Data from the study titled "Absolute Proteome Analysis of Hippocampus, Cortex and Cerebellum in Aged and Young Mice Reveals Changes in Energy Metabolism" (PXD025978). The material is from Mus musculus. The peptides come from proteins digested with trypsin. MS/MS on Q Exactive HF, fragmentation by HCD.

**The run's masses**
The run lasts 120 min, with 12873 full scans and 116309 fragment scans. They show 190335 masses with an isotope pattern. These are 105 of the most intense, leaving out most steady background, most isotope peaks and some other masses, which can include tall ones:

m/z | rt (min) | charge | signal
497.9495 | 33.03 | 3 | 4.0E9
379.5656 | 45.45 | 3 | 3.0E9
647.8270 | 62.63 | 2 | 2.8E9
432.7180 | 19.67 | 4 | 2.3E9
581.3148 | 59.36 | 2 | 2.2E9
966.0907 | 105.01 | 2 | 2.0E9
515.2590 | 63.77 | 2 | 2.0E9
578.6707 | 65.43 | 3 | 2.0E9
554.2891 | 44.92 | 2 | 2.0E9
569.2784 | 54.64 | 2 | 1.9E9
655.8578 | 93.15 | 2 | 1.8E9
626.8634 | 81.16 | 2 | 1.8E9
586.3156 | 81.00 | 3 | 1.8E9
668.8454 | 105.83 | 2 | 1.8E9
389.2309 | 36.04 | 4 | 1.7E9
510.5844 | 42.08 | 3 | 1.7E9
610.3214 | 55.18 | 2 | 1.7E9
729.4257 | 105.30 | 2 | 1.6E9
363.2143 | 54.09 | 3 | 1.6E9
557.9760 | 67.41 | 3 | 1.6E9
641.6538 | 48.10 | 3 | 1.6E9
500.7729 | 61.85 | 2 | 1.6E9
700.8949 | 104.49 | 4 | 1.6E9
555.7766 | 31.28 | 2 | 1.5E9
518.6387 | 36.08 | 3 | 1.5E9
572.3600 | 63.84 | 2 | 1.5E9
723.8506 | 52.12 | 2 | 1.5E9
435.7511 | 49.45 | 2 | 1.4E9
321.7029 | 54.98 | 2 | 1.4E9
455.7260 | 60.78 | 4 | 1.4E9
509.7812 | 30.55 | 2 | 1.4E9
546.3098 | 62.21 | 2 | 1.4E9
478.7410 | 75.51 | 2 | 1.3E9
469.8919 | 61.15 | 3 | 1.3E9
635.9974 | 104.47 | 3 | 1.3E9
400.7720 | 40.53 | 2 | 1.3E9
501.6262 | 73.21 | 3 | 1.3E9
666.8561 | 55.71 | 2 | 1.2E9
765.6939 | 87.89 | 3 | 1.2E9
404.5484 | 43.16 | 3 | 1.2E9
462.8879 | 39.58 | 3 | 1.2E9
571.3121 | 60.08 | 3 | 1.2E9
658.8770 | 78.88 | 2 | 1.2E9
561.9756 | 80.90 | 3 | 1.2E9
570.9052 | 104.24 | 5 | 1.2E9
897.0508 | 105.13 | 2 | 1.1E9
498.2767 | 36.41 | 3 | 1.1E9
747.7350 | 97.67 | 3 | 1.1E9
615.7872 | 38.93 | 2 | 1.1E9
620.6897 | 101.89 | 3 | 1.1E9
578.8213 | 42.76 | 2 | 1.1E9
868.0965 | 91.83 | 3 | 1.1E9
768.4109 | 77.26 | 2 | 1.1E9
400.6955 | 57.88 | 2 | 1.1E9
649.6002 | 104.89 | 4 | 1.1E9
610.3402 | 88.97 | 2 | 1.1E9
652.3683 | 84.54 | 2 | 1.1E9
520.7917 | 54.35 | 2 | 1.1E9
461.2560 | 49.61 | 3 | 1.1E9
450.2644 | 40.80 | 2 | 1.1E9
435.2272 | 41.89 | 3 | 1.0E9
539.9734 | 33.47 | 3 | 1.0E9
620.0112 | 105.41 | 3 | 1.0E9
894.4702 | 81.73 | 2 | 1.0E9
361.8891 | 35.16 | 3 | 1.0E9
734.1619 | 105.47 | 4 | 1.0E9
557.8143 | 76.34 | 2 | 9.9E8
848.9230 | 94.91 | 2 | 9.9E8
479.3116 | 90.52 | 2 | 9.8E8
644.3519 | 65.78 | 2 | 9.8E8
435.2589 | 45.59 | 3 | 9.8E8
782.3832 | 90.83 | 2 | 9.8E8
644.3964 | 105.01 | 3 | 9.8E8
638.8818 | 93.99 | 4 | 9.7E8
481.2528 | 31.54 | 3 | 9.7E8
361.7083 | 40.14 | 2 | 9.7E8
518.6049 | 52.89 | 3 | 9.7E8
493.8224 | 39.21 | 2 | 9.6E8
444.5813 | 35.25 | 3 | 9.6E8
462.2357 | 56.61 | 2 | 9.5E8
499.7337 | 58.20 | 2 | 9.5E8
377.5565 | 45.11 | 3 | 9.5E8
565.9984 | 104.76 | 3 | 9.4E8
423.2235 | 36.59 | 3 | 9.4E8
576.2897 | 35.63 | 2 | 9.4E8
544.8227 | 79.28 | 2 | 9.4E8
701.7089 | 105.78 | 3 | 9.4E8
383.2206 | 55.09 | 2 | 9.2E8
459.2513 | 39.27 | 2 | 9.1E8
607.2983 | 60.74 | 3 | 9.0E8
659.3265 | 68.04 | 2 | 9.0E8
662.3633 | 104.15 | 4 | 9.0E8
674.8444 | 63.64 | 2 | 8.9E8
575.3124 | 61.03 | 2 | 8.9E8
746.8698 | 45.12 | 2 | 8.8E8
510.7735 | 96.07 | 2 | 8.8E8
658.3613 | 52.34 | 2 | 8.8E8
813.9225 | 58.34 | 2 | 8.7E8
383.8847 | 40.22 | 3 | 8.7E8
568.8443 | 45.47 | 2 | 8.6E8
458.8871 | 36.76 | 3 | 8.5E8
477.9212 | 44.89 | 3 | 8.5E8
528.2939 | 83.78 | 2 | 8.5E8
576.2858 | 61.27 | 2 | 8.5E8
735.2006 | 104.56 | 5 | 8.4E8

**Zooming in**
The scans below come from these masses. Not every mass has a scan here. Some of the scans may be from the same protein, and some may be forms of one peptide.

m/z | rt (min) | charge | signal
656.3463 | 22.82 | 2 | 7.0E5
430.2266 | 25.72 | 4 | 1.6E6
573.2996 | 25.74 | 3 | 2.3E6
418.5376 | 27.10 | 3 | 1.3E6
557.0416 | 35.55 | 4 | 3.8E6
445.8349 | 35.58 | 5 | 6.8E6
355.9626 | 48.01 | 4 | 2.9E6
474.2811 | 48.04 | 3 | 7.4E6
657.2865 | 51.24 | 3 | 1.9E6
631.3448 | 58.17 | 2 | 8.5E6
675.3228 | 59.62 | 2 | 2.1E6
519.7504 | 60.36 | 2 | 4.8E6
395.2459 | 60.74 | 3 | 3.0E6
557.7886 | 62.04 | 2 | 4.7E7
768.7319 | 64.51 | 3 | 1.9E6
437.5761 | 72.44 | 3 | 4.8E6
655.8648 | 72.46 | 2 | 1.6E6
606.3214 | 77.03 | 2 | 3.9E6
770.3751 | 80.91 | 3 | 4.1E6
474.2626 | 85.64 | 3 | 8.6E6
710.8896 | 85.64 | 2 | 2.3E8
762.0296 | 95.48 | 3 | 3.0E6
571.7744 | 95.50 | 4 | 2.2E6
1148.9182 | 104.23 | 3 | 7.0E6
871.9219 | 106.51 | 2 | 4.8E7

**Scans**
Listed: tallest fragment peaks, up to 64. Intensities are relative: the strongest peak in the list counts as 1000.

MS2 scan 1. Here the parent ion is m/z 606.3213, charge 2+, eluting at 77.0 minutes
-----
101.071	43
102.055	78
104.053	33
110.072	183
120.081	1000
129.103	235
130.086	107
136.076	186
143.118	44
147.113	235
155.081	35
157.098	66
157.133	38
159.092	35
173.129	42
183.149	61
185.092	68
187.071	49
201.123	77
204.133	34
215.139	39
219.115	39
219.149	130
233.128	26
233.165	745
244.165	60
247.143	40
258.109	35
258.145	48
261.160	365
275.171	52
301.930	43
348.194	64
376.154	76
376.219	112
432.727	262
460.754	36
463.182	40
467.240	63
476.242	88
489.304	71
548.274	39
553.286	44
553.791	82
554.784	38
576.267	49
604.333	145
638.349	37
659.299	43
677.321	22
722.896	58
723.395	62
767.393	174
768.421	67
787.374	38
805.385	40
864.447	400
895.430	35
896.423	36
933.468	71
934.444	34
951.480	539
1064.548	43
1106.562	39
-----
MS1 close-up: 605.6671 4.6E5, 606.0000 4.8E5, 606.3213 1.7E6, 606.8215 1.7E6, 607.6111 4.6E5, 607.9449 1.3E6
Suggested sequence: FLSPYDLTQK 99%
Source protein: Large ribosomal subunit protein uL16m (Mrpl16, Q99N93)
Marked peaks:
- Q immonium, 101.071
- F immonium, 120.081
- y1-H2O, 129.103
- y1-NH3, 130.086
- Y immonium, 136.076
- y1, 147.113
- int SP-CO, 157.098
- int LS-CO, 173.129
- int SP, 185.092
- int LS, 201.123
- int LT, 215.139
- a2, 233.165
- y2-NH3, 258.145
- b2, 261.160
- y2, 275.171
- b3, 348.194
- int PYD, 376.154
- y3, 376.219
- y7++, 432.727
- int SPYD, 463.182
- y8-H2O++, 467.240
- y8++, 476.242
- y4, 489.304
- y5, 604.333
- y6, 767.393
- y7, 864.447
- y8-H2O, 933.468
- y8-NH3, 934.444
- y8, 951.480

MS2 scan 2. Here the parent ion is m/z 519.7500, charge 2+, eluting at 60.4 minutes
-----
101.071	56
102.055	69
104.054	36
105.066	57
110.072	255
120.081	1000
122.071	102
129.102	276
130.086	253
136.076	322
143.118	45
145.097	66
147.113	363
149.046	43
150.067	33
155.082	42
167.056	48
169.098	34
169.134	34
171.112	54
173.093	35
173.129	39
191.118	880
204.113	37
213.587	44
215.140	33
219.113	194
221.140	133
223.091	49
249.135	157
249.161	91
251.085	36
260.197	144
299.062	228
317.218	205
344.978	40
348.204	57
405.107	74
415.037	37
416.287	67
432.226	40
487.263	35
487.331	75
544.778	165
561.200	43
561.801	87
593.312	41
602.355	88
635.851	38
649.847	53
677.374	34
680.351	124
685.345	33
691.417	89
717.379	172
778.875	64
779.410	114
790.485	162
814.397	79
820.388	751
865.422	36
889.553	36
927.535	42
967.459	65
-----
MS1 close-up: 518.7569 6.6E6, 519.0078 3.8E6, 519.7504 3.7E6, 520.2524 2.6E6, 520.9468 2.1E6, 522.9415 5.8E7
Suggested sequence: AFCDDAVGLK 99%
Source protein: Rap1 GTPase-activating protein 2 (Rap1gap2, Q5SVL6)
Marked peaks:
- F immonium, 120.081
- y1-H2O, 129.102
- y1-NH3, 130.086
- int AV-CO, 143.118
- y1, 147.113
- int AV, 171.112
- a2, 191.118
- b2, 219.113
- int FC-CO, 223.091
- int FC, 251.085
- y2, 260.197
- y3, 317.218
- int CDDA, 405.107
- y4, 416.287
- y6, 602.355
- y7, 717.379
- y8, 820.388
- y9, 967.459

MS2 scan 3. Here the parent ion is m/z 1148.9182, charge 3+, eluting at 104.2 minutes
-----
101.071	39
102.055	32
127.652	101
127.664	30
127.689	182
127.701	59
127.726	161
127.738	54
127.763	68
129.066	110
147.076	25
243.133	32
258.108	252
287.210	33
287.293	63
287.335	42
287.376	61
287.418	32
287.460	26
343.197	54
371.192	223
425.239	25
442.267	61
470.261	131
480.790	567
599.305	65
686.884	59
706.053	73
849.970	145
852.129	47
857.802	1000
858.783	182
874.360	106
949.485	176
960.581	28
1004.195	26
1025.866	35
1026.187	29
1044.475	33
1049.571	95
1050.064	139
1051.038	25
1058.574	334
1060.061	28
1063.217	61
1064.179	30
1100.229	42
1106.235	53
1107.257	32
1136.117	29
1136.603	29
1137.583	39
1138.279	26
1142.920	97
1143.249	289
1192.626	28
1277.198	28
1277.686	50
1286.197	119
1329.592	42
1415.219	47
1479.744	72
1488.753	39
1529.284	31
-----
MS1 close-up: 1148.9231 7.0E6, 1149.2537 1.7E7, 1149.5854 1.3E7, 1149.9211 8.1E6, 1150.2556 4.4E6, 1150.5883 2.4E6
Suggested sequence: GAELVEGCDGILGDNFRPTQPLSDRVIRAAFQ 90%
Source protein: Carbonic anhydrase-related protein (Ca8, P28651)
Marked peaks:
- a2, 101.071
- E immonium, 102.055
- b2, 129.066
- y1, 147.076
- int EL, 243.133
- b3, 258.108
- a4, 343.197
- b4, 371.192
- a5, 442.267
- b5, 470.261
- y8++, 480.790
- b6, 599.305
- y12++, 686.884
- y15++, 849.970
- b9, 874.360
- y8, 960.581
- b11, 1044.475
- y18-H2O++, 1049.571
- y18-NH3++, 1050.064
- y18++, 1058.574
- y29+++, 1063.217
- y30+++, 1106.235
- parent-H2O+++, 1142.920
- parent-NH3+++, 1143.249
- y21-NH3++, 1192.626
- y23-H2O++, 1277.198
- y23-NH3++, 1277.686
- y23++, 1286.197
- b14, 1329.592
- y26-NH3++, 1415.219

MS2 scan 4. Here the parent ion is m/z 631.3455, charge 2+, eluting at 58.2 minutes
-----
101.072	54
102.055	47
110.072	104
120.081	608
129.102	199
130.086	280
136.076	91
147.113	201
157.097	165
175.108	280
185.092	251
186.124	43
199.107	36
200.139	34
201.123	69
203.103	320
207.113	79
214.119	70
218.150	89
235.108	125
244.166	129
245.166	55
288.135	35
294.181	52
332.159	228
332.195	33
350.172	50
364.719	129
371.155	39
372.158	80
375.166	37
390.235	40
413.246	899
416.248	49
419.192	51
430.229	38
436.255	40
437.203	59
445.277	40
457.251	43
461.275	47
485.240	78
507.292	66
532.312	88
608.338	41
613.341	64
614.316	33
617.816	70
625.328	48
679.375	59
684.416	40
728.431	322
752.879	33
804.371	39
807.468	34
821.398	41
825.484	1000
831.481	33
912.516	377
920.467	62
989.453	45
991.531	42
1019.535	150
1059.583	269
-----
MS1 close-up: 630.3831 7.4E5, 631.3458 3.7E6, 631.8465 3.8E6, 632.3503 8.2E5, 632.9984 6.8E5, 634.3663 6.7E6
Suggested sequence: TTFSPPVAAATAK 99%
Source protein: Rap1 GTPase-activating protein 2 (Rap1gap2, Q5SVL6)
Marked peaks:
- F immonium, 120.081
- y1-H2O, 129.102
- y1-NH3, 130.086
- y1, 147.113
- a2, 175.108
- b2-H2O, 185.092
- y2-H2O, 200.139
- y2-NH3, 201.123
- b2, 203.103
- int FS-CO, 207.113
- int AAA, 214.119
- y2, 218.150
- int FS, 235.108
- int PPV, 294.181
- b3-H2O, 332.159
- b3, 350.172
- y8++, 364.719
- y4, 390.235
- y9++, 413.246
- b4-H2O, 419.192
- int PPVAA, 436.255
- b4, 437.203
- y5, 461.275
- int PPVAAA, 507.292
- y6, 532.312
- y8, 728.431
- y9-H2O, 807.468
- y9, 825.484
- y10, 912.516
- y11, 1059.583

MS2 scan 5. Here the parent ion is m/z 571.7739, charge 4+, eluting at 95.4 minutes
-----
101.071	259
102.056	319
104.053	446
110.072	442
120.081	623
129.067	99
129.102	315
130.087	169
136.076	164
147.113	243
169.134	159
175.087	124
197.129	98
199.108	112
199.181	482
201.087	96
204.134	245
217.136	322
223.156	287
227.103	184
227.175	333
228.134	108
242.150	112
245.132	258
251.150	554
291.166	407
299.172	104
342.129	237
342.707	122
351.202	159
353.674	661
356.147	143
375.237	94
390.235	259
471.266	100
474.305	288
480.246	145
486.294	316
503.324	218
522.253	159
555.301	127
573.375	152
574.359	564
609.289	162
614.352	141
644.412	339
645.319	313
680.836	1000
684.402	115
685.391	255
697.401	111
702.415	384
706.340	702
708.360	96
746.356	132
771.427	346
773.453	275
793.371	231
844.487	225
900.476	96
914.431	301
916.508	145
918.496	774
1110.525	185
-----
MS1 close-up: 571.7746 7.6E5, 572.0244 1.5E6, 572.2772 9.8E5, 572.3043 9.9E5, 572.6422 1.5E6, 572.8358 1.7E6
Suggested sequence: HLSAEDFSRVFAMSPEEFGK 99%
Source protein: Dematin (Dmtn, Q9WV69)
Marked peaks:
- E immonium, 102.056
- M immonium, 104.053
- H immonium, 110.072
- F immonium, 120.081
- y1-H2O, 129.102
- y1-NH3, 130.087
- y1, 147.113
- y2, 204.134
- a2, 223.156
- b2, 251.150
- y3, 351.202
- y6++, 353.674
- int PEE, 356.147
- y4, 480.246
- b9++, 522.253
- y5, 609.289
- b11++, 645.319
- b12++, 680.836
- y6, 706.340
- b13++, 746.356
- y7, 793.371

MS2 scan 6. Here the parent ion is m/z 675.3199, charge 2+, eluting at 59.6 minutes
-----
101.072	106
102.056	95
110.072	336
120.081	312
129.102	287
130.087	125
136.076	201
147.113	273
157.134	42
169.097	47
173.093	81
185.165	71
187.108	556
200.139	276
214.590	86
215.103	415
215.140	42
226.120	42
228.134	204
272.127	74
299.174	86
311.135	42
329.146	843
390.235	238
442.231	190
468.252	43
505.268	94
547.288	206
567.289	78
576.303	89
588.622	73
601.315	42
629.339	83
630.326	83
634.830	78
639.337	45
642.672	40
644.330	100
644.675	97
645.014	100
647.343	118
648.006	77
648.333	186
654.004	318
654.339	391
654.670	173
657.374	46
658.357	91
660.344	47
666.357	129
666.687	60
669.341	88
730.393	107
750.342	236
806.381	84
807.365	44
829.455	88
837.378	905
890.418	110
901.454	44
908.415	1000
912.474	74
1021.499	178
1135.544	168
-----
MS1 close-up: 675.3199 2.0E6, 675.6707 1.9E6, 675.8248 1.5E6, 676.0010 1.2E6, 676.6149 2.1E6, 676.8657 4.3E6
Suggested sequence: DVNLASCAADGSVK 90%
Source protein: U4/U6 small nuclear ribonucleoprotein Prp4 (Prpf4, Q9DAW6)
Marked peaks:
- y1-H2O, 129.102
- y1-NH3, 130.087
- y1, 147.113
- a2, 187.108
- int NL-CO, 200.139
- b2, 215.103
- int NL, 228.134
- int NLA, 299.174
- b3-H2O, 311.135
- b3, 329.146
- y4, 390.235
- b4, 442.231
- y6, 576.303
- y7, 647.343
- y8, 750.342
- y9, 837.378
- y10, 908.415
- y11, 1021.499
- y12, 1135.544

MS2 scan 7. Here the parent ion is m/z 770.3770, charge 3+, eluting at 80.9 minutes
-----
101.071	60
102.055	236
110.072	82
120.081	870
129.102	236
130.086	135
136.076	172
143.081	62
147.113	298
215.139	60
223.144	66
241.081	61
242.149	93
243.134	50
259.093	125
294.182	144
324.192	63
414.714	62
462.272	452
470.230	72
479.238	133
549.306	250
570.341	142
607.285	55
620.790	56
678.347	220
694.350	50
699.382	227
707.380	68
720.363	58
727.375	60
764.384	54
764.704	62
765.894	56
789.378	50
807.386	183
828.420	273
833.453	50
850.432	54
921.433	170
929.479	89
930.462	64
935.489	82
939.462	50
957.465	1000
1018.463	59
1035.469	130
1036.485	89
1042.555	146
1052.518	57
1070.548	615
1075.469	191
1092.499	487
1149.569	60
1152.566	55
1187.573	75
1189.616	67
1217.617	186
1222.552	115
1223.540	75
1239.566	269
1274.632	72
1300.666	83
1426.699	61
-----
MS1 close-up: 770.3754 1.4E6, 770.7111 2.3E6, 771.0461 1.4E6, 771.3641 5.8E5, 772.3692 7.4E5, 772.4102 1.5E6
Suggested sequence: ARQTLEEELFGNNEESPAFK 99%
Source protein: Rap1 GTPase-activating protein 2 (Rap1gap2, Q5SVL6)
Marked peaks:
- Q immonium, 101.071
- E immonium, 102.055
- F immonium, 120.081
- y1-H2O, 129.102
- y1-NH3, 130.086
- y1, 147.113
- int TL, 215.139
- int EE-H2O, 241.081
- int LE, 243.134
- int EE, 259.093
- y2, 294.182
- b7++, 414.714
- y4, 462.272
- b8-H2O++, 470.230
- b8++, 479.238
- y5, 549.306
- b5, 570.341
- y6, 678.347
- b6, 699.382
- parent-NH3+++, 764.704
- y7-H2O, 789.378
- y7, 807.386
- b7, 828.420
- y8, 921.433
- b8-H2O, 939.462
- b8, 957.465
- y9, 1035.469
- a9, 1042.555
- b9, 1070.548
- y10-NH3, 1075.469
- y10, 1092.499
- a10, 1189.616
- b10, 1217.617
- y11, 1239.566
- b11, 1274.632

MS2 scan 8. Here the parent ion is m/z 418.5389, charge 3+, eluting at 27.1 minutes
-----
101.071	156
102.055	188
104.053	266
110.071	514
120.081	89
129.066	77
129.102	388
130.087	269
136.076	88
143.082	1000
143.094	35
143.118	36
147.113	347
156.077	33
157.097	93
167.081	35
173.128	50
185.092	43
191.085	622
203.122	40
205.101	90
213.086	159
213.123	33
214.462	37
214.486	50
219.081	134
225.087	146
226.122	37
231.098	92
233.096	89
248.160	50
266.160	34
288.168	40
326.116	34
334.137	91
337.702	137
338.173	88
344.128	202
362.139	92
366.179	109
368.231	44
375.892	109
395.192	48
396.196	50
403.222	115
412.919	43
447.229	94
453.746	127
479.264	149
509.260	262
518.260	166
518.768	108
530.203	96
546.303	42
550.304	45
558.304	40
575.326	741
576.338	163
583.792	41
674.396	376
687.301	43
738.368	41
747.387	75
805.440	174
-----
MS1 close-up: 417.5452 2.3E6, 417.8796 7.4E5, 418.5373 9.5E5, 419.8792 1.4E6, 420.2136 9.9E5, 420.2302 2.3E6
Suggested sequence: SMETMVGSQRK 99%
Source protein: Rap1 GTPase-activating protein 2 (Rap1gap2, Q5SVL6)
Marked peaks:
- Q immonium, 101.071
- E immonium, 102.055
- M immonium, 104.053
- y1-H2O, 129.102
- y1-NH3, 130.087
- y1, 147.113
- int VG, 157.097
- a2, 191.085
- int TM-CO, 205.101
- int ET-H2O, 213.086
- b2, 219.081
- int ET, 231.098
- int TM, 233.096
- y5++, 288.168
- y6++, 337.702
- int MET-H2O, 344.128
- int MET, 362.139
- y7++, 403.222
- y8++, 453.746
- y9-H2O++, 509.260
- y5-NH3, 558.304
- y5, 575.326
- y10++, 583.792
- y6, 674.396
- y7, 805.440

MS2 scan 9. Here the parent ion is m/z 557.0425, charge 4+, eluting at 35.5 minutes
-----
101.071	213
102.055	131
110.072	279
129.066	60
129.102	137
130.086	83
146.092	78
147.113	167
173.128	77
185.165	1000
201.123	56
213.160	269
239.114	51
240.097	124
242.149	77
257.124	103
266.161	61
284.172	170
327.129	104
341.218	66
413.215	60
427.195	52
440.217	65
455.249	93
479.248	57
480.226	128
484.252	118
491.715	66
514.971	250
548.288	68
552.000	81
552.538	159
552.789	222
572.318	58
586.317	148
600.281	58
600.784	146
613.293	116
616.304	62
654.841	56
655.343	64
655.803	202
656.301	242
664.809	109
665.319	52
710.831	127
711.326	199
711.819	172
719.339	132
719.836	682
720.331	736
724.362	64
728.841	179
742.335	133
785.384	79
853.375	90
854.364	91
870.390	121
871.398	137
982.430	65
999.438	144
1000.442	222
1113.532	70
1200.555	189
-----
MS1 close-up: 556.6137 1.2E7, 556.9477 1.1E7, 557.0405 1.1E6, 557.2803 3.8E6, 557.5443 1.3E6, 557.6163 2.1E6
Suggested sequence: TRSLPDRTPFHTSLHSGTSK 90%
Source protein: Dematin (Dmtn, Q9WV69)
Marked peaks:
- H immonium, 110.072
- y1-H2O, 129.102
- y1-NH3, 130.086
- y1, 147.113
- b8-H2O++, 455.249
- y5, 479.248
- parent-H2O++++, 552.538
- parent-NH3++++, 552.789
- b10++, 586.317
- y6, 616.304
- b11++, 654.841
- b11++ 13C, 655.343

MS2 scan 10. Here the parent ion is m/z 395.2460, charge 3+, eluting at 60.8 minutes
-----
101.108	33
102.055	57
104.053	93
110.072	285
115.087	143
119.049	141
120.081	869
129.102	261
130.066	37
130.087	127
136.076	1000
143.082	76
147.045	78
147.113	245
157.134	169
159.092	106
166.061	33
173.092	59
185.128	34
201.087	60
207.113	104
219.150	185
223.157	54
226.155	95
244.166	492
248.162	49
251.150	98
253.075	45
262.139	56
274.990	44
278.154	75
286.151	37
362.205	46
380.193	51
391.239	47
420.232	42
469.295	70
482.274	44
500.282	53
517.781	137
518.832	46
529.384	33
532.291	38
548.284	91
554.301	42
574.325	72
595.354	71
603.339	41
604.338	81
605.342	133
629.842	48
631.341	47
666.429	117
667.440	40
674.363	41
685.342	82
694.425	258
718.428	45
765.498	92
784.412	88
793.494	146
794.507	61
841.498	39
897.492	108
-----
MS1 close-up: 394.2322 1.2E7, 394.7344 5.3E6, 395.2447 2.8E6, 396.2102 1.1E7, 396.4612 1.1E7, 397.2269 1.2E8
Suggested sequence: FVERVPLVPK 99%
Source protein: Large ribosomal subunit protein uL16m (Mrpl16, Q99N93)
Marked peaks:
- K immonium, 101.108
- E immonium, 102.055
- F immonium, 120.081
- y1-H2O, 129.102
- y1-NH3, 130.087
- y1, 147.113
- a2, 219.150
- y2-H2O, 226.155
- y2, 244.166
- y8++, 469.295
- int ERVP, 482.274
- y9++, 518.832
- b4, 532.291
- b7, 841.498
Another precursor seems to contribute: ERITMYLMK, charge 3, m/z 395.54; its peaks: y2 278.154, b2 286.151, y3 391.239, b4 500.282, y4 554.301, y5 685.342

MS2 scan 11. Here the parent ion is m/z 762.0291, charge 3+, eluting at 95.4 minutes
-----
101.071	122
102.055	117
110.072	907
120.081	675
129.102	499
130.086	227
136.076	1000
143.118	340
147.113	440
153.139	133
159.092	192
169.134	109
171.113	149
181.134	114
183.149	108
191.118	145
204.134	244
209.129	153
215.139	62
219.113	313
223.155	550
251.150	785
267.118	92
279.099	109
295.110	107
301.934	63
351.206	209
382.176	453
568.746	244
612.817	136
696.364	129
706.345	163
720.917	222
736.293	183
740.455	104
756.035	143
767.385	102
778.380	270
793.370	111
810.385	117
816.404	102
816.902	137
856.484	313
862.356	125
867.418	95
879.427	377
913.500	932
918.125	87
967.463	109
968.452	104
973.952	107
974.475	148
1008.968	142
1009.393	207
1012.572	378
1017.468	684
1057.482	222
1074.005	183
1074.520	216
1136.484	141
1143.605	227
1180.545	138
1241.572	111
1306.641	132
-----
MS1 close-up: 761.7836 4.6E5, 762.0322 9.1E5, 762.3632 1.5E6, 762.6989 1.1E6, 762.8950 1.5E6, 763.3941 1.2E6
The same neutral mass as scan 5, at another charge and at about the same time. Shared peaks include scan 5's b2, y1, y2, y3, y6 and y7.
Suggested sequence: HLSAEDFSRVFAMSPEEFGK 99%
Source protein: Dematin (Dmtn, Q9WV69)
Marked peaks:
- E immonium, 102.055
- H immonium, 110.072
- F immonium, 120.081
- y1-H2O, 129.102
- y1-NH3, 130.086
- y1, 147.113
- y2, 204.134
- a2, 223.155
- b2, 251.150
- y3, 351.206
- y6, 706.345
- parent-H2O+++, 756.035
- y7, 793.370
- y14++, 816.404
- y14++ 13C, 816.902
- y17++, 973.952
- y18-NH3++, 1008.968
- y18++, 1017.468
- y19++, 1074.005
- y11, 1241.572

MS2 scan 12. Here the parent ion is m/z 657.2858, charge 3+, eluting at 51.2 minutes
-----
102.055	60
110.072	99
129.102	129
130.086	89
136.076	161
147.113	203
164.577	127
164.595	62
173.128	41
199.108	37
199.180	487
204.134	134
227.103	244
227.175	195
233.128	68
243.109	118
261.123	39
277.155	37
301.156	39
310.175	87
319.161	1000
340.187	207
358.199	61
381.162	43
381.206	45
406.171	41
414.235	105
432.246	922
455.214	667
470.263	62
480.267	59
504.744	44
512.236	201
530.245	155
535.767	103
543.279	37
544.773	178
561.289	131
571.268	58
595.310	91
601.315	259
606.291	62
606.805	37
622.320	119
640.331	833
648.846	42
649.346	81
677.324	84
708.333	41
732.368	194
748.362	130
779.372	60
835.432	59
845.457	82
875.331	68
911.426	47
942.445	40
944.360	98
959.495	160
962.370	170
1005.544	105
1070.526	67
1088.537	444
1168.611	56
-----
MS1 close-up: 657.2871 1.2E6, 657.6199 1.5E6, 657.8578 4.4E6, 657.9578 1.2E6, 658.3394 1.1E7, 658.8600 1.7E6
Suggested sequence: EESRDEESPYAASLYHS 90%
Source protein: LysM and putative peptidoglycan-binding domain-containing protein 2 (Lysmd2, Q9D7V2)
Marked peaks:
- a1, 102.055
- H immonium, 110.072
- Y immonium, 136.076
- y2, 243.109
- y3, 406.171
- y9++, 504.744
- y5, 606.291
- y6, 677.324
- y7, 748.362
- b7, 875.331
- y8, 911.426
- b8-H2O, 944.360
- b8, 962.370
Another precursor seems to contribute: IIENLHDVAYK, charge 2, m/z 657.86; its peaks: y1 147.113, b2 227.175, y2 310.175, b4 470.263, y5 595.310, y6 732.368, b7 835.432, y7 845.457, y8 959.495, y9 1088.537

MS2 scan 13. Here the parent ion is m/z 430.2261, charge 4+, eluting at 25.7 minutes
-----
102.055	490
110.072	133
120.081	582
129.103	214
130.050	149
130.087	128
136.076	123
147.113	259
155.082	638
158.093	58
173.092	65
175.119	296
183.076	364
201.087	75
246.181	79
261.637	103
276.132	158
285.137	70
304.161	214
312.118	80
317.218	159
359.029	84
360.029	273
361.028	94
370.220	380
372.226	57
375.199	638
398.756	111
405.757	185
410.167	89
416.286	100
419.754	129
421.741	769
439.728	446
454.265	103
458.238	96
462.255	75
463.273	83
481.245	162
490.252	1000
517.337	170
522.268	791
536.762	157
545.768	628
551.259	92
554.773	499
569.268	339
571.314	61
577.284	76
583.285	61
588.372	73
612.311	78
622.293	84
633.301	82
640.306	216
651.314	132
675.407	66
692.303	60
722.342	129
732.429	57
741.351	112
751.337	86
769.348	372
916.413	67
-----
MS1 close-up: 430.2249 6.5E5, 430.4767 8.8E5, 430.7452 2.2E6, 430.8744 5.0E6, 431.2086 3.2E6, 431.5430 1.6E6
Suggested sequence: RARQINVSTDDSEVK 90%
Source protein: U4/U6 small nuclear ribonucleoprotein Prp4 (Prpf4, Q9DAW6)
Marked peaks:
- E immonium, 102.055
- y1-H2O, 129.103
- y1-NH3, 130.087
- y1, 147.113
- y2, 246.181
- b6++, 370.220
- b7++, 419.754
- b8-H2O++, 454.265
- y4, 462.255
- b8++, 463.273
- b10++, 571.314
- y5, 577.284
- y6, 692.303

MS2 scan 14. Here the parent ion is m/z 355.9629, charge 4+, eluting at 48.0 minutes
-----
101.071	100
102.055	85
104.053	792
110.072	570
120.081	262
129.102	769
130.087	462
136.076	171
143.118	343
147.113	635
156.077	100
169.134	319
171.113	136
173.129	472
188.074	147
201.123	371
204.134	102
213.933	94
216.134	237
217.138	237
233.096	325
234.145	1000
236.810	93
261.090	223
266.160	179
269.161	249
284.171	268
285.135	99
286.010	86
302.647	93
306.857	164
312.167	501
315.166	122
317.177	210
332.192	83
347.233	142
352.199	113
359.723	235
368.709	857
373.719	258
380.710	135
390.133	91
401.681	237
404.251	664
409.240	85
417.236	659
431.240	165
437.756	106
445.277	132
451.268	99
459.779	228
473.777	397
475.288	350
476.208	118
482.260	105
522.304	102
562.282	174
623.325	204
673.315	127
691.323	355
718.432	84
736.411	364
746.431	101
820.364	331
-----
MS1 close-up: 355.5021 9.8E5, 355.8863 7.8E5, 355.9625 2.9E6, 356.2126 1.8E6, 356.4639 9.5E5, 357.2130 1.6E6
Suggested sequence: TVHERIPLAGLSK 99%
Source protein: Rap1 GTPase-activating protein 2 (Rap1gap2, Q5SVL6)
Marked peaks:
- E immonium, 102.055
- H immonium, 110.072
- y1-H2O, 129.102
- y1-NH3, 130.087
- int GL-CO, 143.118
- y1, 147.113
- int GL, 171.113
- a2, 173.129
- b2, 201.123
- y2-H2O, 216.134
- y2, 234.145
- b5++, 312.167
- y3, 347.233
- b6++, 368.709
- y4, 404.251
- b7++, 417.236
- b8++, 473.777
- y5, 475.288
- b5, 623.325
- b6, 736.411

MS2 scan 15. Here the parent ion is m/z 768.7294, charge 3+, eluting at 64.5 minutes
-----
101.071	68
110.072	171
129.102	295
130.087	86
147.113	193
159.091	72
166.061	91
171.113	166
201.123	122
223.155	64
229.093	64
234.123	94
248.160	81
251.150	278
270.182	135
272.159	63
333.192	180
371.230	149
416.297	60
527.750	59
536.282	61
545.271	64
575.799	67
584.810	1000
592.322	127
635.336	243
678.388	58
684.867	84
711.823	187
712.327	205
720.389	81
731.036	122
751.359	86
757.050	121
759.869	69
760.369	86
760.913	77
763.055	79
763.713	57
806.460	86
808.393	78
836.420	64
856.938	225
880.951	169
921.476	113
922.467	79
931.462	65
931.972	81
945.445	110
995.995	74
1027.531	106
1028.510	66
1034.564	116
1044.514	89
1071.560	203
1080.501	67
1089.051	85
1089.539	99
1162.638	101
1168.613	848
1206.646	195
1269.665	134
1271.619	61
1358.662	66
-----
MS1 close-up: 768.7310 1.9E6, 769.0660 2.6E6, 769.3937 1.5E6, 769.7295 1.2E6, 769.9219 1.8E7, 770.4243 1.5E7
Suggested sequence: LHGGNLPGSLSGGIVHNSMEVTK 90%
Source protein: Rap1 GTPase-activating protein 2 (Rap1gap2, Q5SVL6)
Marked peaks:
- H immonium, 110.072
- y1-H2O, 129.102
- y1-NH3, 130.087
- y1, 147.113
- a2, 223.155
- int GGN, 229.093
- y2, 248.160
- b2, 251.150
- int GIV, 270.182
- b6, 592.322
- y22+++, 731.036
- parent-NH3+++, 763.055
- y7, 808.393
- y17++, 856.938
- y8, 945.445
- y21++, 1027.531
- y9, 1044.514
- y13, 1358.662

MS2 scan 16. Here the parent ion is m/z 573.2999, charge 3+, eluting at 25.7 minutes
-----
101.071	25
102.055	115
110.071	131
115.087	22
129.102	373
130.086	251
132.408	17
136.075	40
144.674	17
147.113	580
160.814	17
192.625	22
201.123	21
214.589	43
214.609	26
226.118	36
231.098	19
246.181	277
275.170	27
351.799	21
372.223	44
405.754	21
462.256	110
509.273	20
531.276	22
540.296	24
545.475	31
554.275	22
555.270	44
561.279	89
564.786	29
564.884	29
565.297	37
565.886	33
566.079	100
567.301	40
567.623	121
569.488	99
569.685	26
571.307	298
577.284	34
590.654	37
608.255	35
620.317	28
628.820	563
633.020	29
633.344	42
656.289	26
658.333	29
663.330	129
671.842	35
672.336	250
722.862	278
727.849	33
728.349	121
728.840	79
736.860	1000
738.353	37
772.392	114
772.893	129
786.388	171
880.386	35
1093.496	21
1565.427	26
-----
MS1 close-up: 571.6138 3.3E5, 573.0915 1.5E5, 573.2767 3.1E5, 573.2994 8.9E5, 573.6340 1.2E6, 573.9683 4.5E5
Same neutral mass as scan 13, in a different charge state and at about the same time. Recurring here: scan 13's b10++, y1, y2, y4 and y5.
Suggested sequence: RARQINVSTDDSEVK 99%
Source protein: U4/U6 small nuclear ribonucleoprotein Prp4 (Prpf4, Q9DAW6)
Marked peaks:
- Q immonium, 101.071
- E immonium, 102.055
- y1-H2O, 129.102
- y1-NH3, 130.086
- y1, 147.113
- b3++, 192.625
- y2, 246.181
- y4, 462.256
- parent-H2O+++, 567.301
- parent-NH3+++, 567.623
- b10++, 571.307
- y5, 577.284
- b11++, 628.820
- b12-H2O++, 663.330
- b12++, 672.336
- b13-H2O++, 727.849
- b13-NH3++, 728.349
- b13++, 736.860
- y14-H2O++, 772.392
- y14-H2O++ 13C, 772.893
- b14++, 786.388
- y8, 880.386
- y10, 1093.496

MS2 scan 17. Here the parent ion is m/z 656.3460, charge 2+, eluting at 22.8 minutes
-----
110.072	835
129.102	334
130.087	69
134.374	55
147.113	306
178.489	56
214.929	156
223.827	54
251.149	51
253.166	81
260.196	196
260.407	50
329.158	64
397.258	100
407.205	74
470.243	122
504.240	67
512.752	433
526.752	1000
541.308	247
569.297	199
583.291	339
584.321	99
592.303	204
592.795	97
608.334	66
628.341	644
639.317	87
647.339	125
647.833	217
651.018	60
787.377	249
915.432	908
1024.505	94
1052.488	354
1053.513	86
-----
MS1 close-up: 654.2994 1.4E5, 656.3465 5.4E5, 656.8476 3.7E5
Suggested sequence: no reliable match

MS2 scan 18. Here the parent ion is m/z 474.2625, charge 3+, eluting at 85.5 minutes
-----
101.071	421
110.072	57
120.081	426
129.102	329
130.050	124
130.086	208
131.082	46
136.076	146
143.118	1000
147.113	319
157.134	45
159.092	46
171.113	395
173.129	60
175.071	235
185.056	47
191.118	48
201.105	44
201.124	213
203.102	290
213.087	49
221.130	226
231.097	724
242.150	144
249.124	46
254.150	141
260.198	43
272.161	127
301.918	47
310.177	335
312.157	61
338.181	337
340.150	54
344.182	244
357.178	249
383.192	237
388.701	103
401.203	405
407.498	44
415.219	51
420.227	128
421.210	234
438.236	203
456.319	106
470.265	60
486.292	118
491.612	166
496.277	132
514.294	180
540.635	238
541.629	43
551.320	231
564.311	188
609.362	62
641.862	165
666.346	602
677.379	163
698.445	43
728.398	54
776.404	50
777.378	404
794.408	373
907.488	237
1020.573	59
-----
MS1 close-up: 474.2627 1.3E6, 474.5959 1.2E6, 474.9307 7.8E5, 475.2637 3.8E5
Suggested sequence: AVTEILQDIQYK 99%
Source protein: Carbonic anhydrase-related protein (Ca8, P28651)
Marked peaks:
- Q immonium, 101.071
- y1-H2O, 129.102
- y1-NH3, 130.086
- Y immonium, 136.076
- a2, 143.118
- y1, 147.113
- b2, 171.113
- int VT-CO, 173.129
- int VT, 201.124
- int TE-CO, 203.102
- int TE-H2O, 213.087
- int TE, 231.097
- int LQ, 242.150
- b3-H2O, 254.150
- b3, 272.161
- y2, 310.177
- int TEI, 344.182
- int LQD, 357.178
- b4-H2O, 383.192
- y6-H2O++, 388.701
- b4, 401.203
- y3-H2O, 420.227
- y3-NH3, 421.210
- y3, 438.236
- int ILQD, 470.265
- b5-H2O, 496.277
- y4, 551.320
- b6-H2O, 609.362
- y5, 666.346
- y6-NH3, 777.378
- y6, 794.408
- y7, 907.488
- y8, 1020.573

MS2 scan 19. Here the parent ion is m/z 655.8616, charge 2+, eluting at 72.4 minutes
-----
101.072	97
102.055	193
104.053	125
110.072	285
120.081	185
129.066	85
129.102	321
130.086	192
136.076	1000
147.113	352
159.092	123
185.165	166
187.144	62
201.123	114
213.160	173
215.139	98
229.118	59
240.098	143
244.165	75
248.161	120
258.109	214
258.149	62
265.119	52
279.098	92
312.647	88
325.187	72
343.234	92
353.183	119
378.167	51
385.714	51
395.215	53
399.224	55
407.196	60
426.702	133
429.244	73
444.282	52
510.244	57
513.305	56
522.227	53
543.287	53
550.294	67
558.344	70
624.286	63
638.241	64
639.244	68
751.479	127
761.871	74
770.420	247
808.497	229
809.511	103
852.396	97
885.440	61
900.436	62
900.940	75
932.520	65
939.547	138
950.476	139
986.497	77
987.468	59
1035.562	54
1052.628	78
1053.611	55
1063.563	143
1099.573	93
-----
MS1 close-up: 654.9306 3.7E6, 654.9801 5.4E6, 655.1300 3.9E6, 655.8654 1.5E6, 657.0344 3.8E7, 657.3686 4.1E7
Suggested sequence: GAEFREFLLTK 99%
Source protein: Rap1 GTPase-activating protein 2 (Rap1gap2, Q5SVL6)
Marked peaks:
- a2, 101.072
- E immonium, 102.055
- F immonium, 120.081
- b2, 129.066
- y1-H2O, 129.102
- y1-NH3, 130.086
- y1, 147.113
- b3-H2O, 240.098
- y2, 248.161
- b3, 258.109
- y3-H2O, 343.234
- b8, 950.476
- a9, 1035.562
- y8, 1053.611
- b9, 1063.563
Another precursor seems to contribute: YDVYLINPQGK, charge 2, m/z 655.34; its peaks: b2 279.098, b3 378.167, y4 429.244, y5 543.287, y8 932.520

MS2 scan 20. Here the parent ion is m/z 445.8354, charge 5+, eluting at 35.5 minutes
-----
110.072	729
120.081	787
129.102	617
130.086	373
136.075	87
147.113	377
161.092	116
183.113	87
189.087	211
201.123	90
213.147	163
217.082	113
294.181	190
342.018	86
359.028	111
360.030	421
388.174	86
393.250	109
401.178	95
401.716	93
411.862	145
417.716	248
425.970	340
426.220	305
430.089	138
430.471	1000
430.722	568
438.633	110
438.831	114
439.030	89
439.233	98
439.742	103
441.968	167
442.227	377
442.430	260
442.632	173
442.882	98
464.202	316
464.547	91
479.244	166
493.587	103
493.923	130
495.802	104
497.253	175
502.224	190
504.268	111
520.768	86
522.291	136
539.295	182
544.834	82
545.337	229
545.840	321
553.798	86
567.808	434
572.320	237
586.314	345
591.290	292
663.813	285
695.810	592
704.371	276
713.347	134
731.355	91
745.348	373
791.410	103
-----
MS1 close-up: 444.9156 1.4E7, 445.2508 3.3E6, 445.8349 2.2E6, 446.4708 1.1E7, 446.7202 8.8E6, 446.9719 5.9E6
Same neutral mass as scan 9, at another charge and at about the same time. Shared peaks include that scan's b10++, y1 and y5.
Suggested sequence: TRSLPDRTPFHTSLHSGTSK 60%
Source protein: Dematin (Dmtn, Q9WV69), if the peptide is right
Marked peaks:
- H immonium, 110.072
- F immonium, 120.081
- y1-H2O, 129.102
- y1-NH3, 130.086
- y1, 147.113
- int HTSL, 439.233
- parent-H2O^5, 442.227
- parent-NH3^5, 442.430
- parent-NH3^5 13C, 442.632
- y5, 479.244
- b9-NH3++, 504.268
- b10++, 586.314
Another precursor seems to contribute: DRETM(+15.99)GHRYVEVFK, charge 4, m/z 446.47; its peaks: y2 294.181, y3 393.250, b3 401.178, b4 502.224, y4 522.291

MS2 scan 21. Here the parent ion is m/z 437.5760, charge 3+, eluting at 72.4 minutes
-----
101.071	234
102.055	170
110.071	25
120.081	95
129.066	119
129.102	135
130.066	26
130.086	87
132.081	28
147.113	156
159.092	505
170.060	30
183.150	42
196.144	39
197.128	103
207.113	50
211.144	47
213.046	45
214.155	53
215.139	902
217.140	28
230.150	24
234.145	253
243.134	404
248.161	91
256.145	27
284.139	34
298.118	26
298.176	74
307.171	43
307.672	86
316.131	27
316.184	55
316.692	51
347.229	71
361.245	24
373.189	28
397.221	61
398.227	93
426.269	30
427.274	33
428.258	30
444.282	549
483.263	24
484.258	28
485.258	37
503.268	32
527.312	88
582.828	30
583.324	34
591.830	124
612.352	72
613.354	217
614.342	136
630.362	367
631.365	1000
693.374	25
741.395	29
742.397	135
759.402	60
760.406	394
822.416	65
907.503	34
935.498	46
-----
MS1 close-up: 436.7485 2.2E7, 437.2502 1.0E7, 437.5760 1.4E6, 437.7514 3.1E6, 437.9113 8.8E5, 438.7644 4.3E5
The same neutral mass as scan 19, in a different charge state and at about the same time. The peaks in common include scan 19's b2, y1 and y2.
Suggested sequence: GAEFREFLLTK 90%
Source protein: Rap1 GTPase-activating protein 2 (Rap1gap2, Q5SVL6)
Marked peaks:
- a2, 101.071
- E immonium, 102.055
- F immonium, 120.081
- b2, 129.066
- y1-H2O, 129.102
- y1-NH3, 130.086
- y1, 147.113
- y2-H2O, 230.150
- y2, 248.161
- y3, 361.245
- y8++, 527.312
- y9-H2O++, 582.828
- y9-H2O++ 13C, 583.324
- y9++, 591.830

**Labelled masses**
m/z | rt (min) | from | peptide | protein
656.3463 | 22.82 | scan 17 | unknown | -
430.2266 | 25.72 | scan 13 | RARQINVSTDDSEVK | Prpf4
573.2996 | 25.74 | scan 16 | RARQINVSTDDSEVK | Prpf4
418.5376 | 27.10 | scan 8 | SMETMVGSQRK | Rap1gap2
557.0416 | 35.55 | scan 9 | TRSLPDRTPFHTSLHSGTSK | Dmtn
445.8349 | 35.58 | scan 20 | TRSLPDRTPFHTSLHSGTSK (uncertain) | Dmtn, if the peptide is right
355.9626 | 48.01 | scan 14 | TVHERIPLAGLSK | Rap1gap2
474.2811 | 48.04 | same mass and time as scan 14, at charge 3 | TVHERIPLAGLSK | Rap1gap2
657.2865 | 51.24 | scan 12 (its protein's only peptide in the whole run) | EESRDEESPYAASLYHS | Lysmd2 (rests on one peptide)
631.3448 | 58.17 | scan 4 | TTFSPPVAAATAK | Rap1gap2
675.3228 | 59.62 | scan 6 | DVNLASCAADGSVK | Prpf4
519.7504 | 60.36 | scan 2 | AFCDDAVGLK | Rap1gap2
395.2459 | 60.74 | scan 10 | FVERVPLVPK | Mrpl16
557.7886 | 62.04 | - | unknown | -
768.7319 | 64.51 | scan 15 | LHGGNLPGSLSGGIVHNSMEVTK | Rap1gap2
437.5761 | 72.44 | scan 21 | GAEFREFLLTK | Rap1gap2
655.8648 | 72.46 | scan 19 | GAEFREFLLTK | Rap1gap2
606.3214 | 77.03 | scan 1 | FLSPYDLTQK | Mrpl16
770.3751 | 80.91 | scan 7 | ARQTLEEELFGNNEESPAFK | Rap1gap2
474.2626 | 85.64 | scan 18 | AVTEILQDIQYK | Ca8
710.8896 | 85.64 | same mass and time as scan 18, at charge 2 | AVTEILQDIQYK | Ca8
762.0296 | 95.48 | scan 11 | HLSAEDFSRVFAMSPEEFGK | Dmtn
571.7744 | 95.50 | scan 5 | HLSAEDFSRVFAMSPEEFGK | Dmtn
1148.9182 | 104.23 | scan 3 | GAELVEGCDGILGDNFRPTQPLSDRVIRAAFQ | Ca8
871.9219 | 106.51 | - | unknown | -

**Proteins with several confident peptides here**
- Scans 1 and 10: 2 peptides of Large ribosomal subunit protein uL16m (Mrpl16, Q99N93). These scans cover residues 52-61 and 229-238 of its 251 residues.
- Scans 2, 4, 7, 8, 14, 15, 19 and 21: 7 peptides of Rap1 GTPase-activating protein 2 (Rap1gap2, Q5SVL6). These scans cover residues 185-197, 207-216, 250-269, 406-416 and 488-534 of its 712 residues.
- Scans 3 and 18: 2 peptides of Carbonic anhydrase-related protein (Ca8, P28651). These scans cover residues 182-193 and 260-291 of its 291 residues.
- Scans 5, 9 and 11: 2 peptides of Dematin (Dmtn, Q9WV69). These scans cover residues 267-286 and 370-389 of its 405 residues. Scan 20 may belong here too.
- Scans 6, 13 and 16: 2 peptides of U4/U6 small nuclear ribonucleoprotein Prp4 (Prpf4, Q9DAW6). These scans cover residues 94-108 and 292-305 of its 521 residues.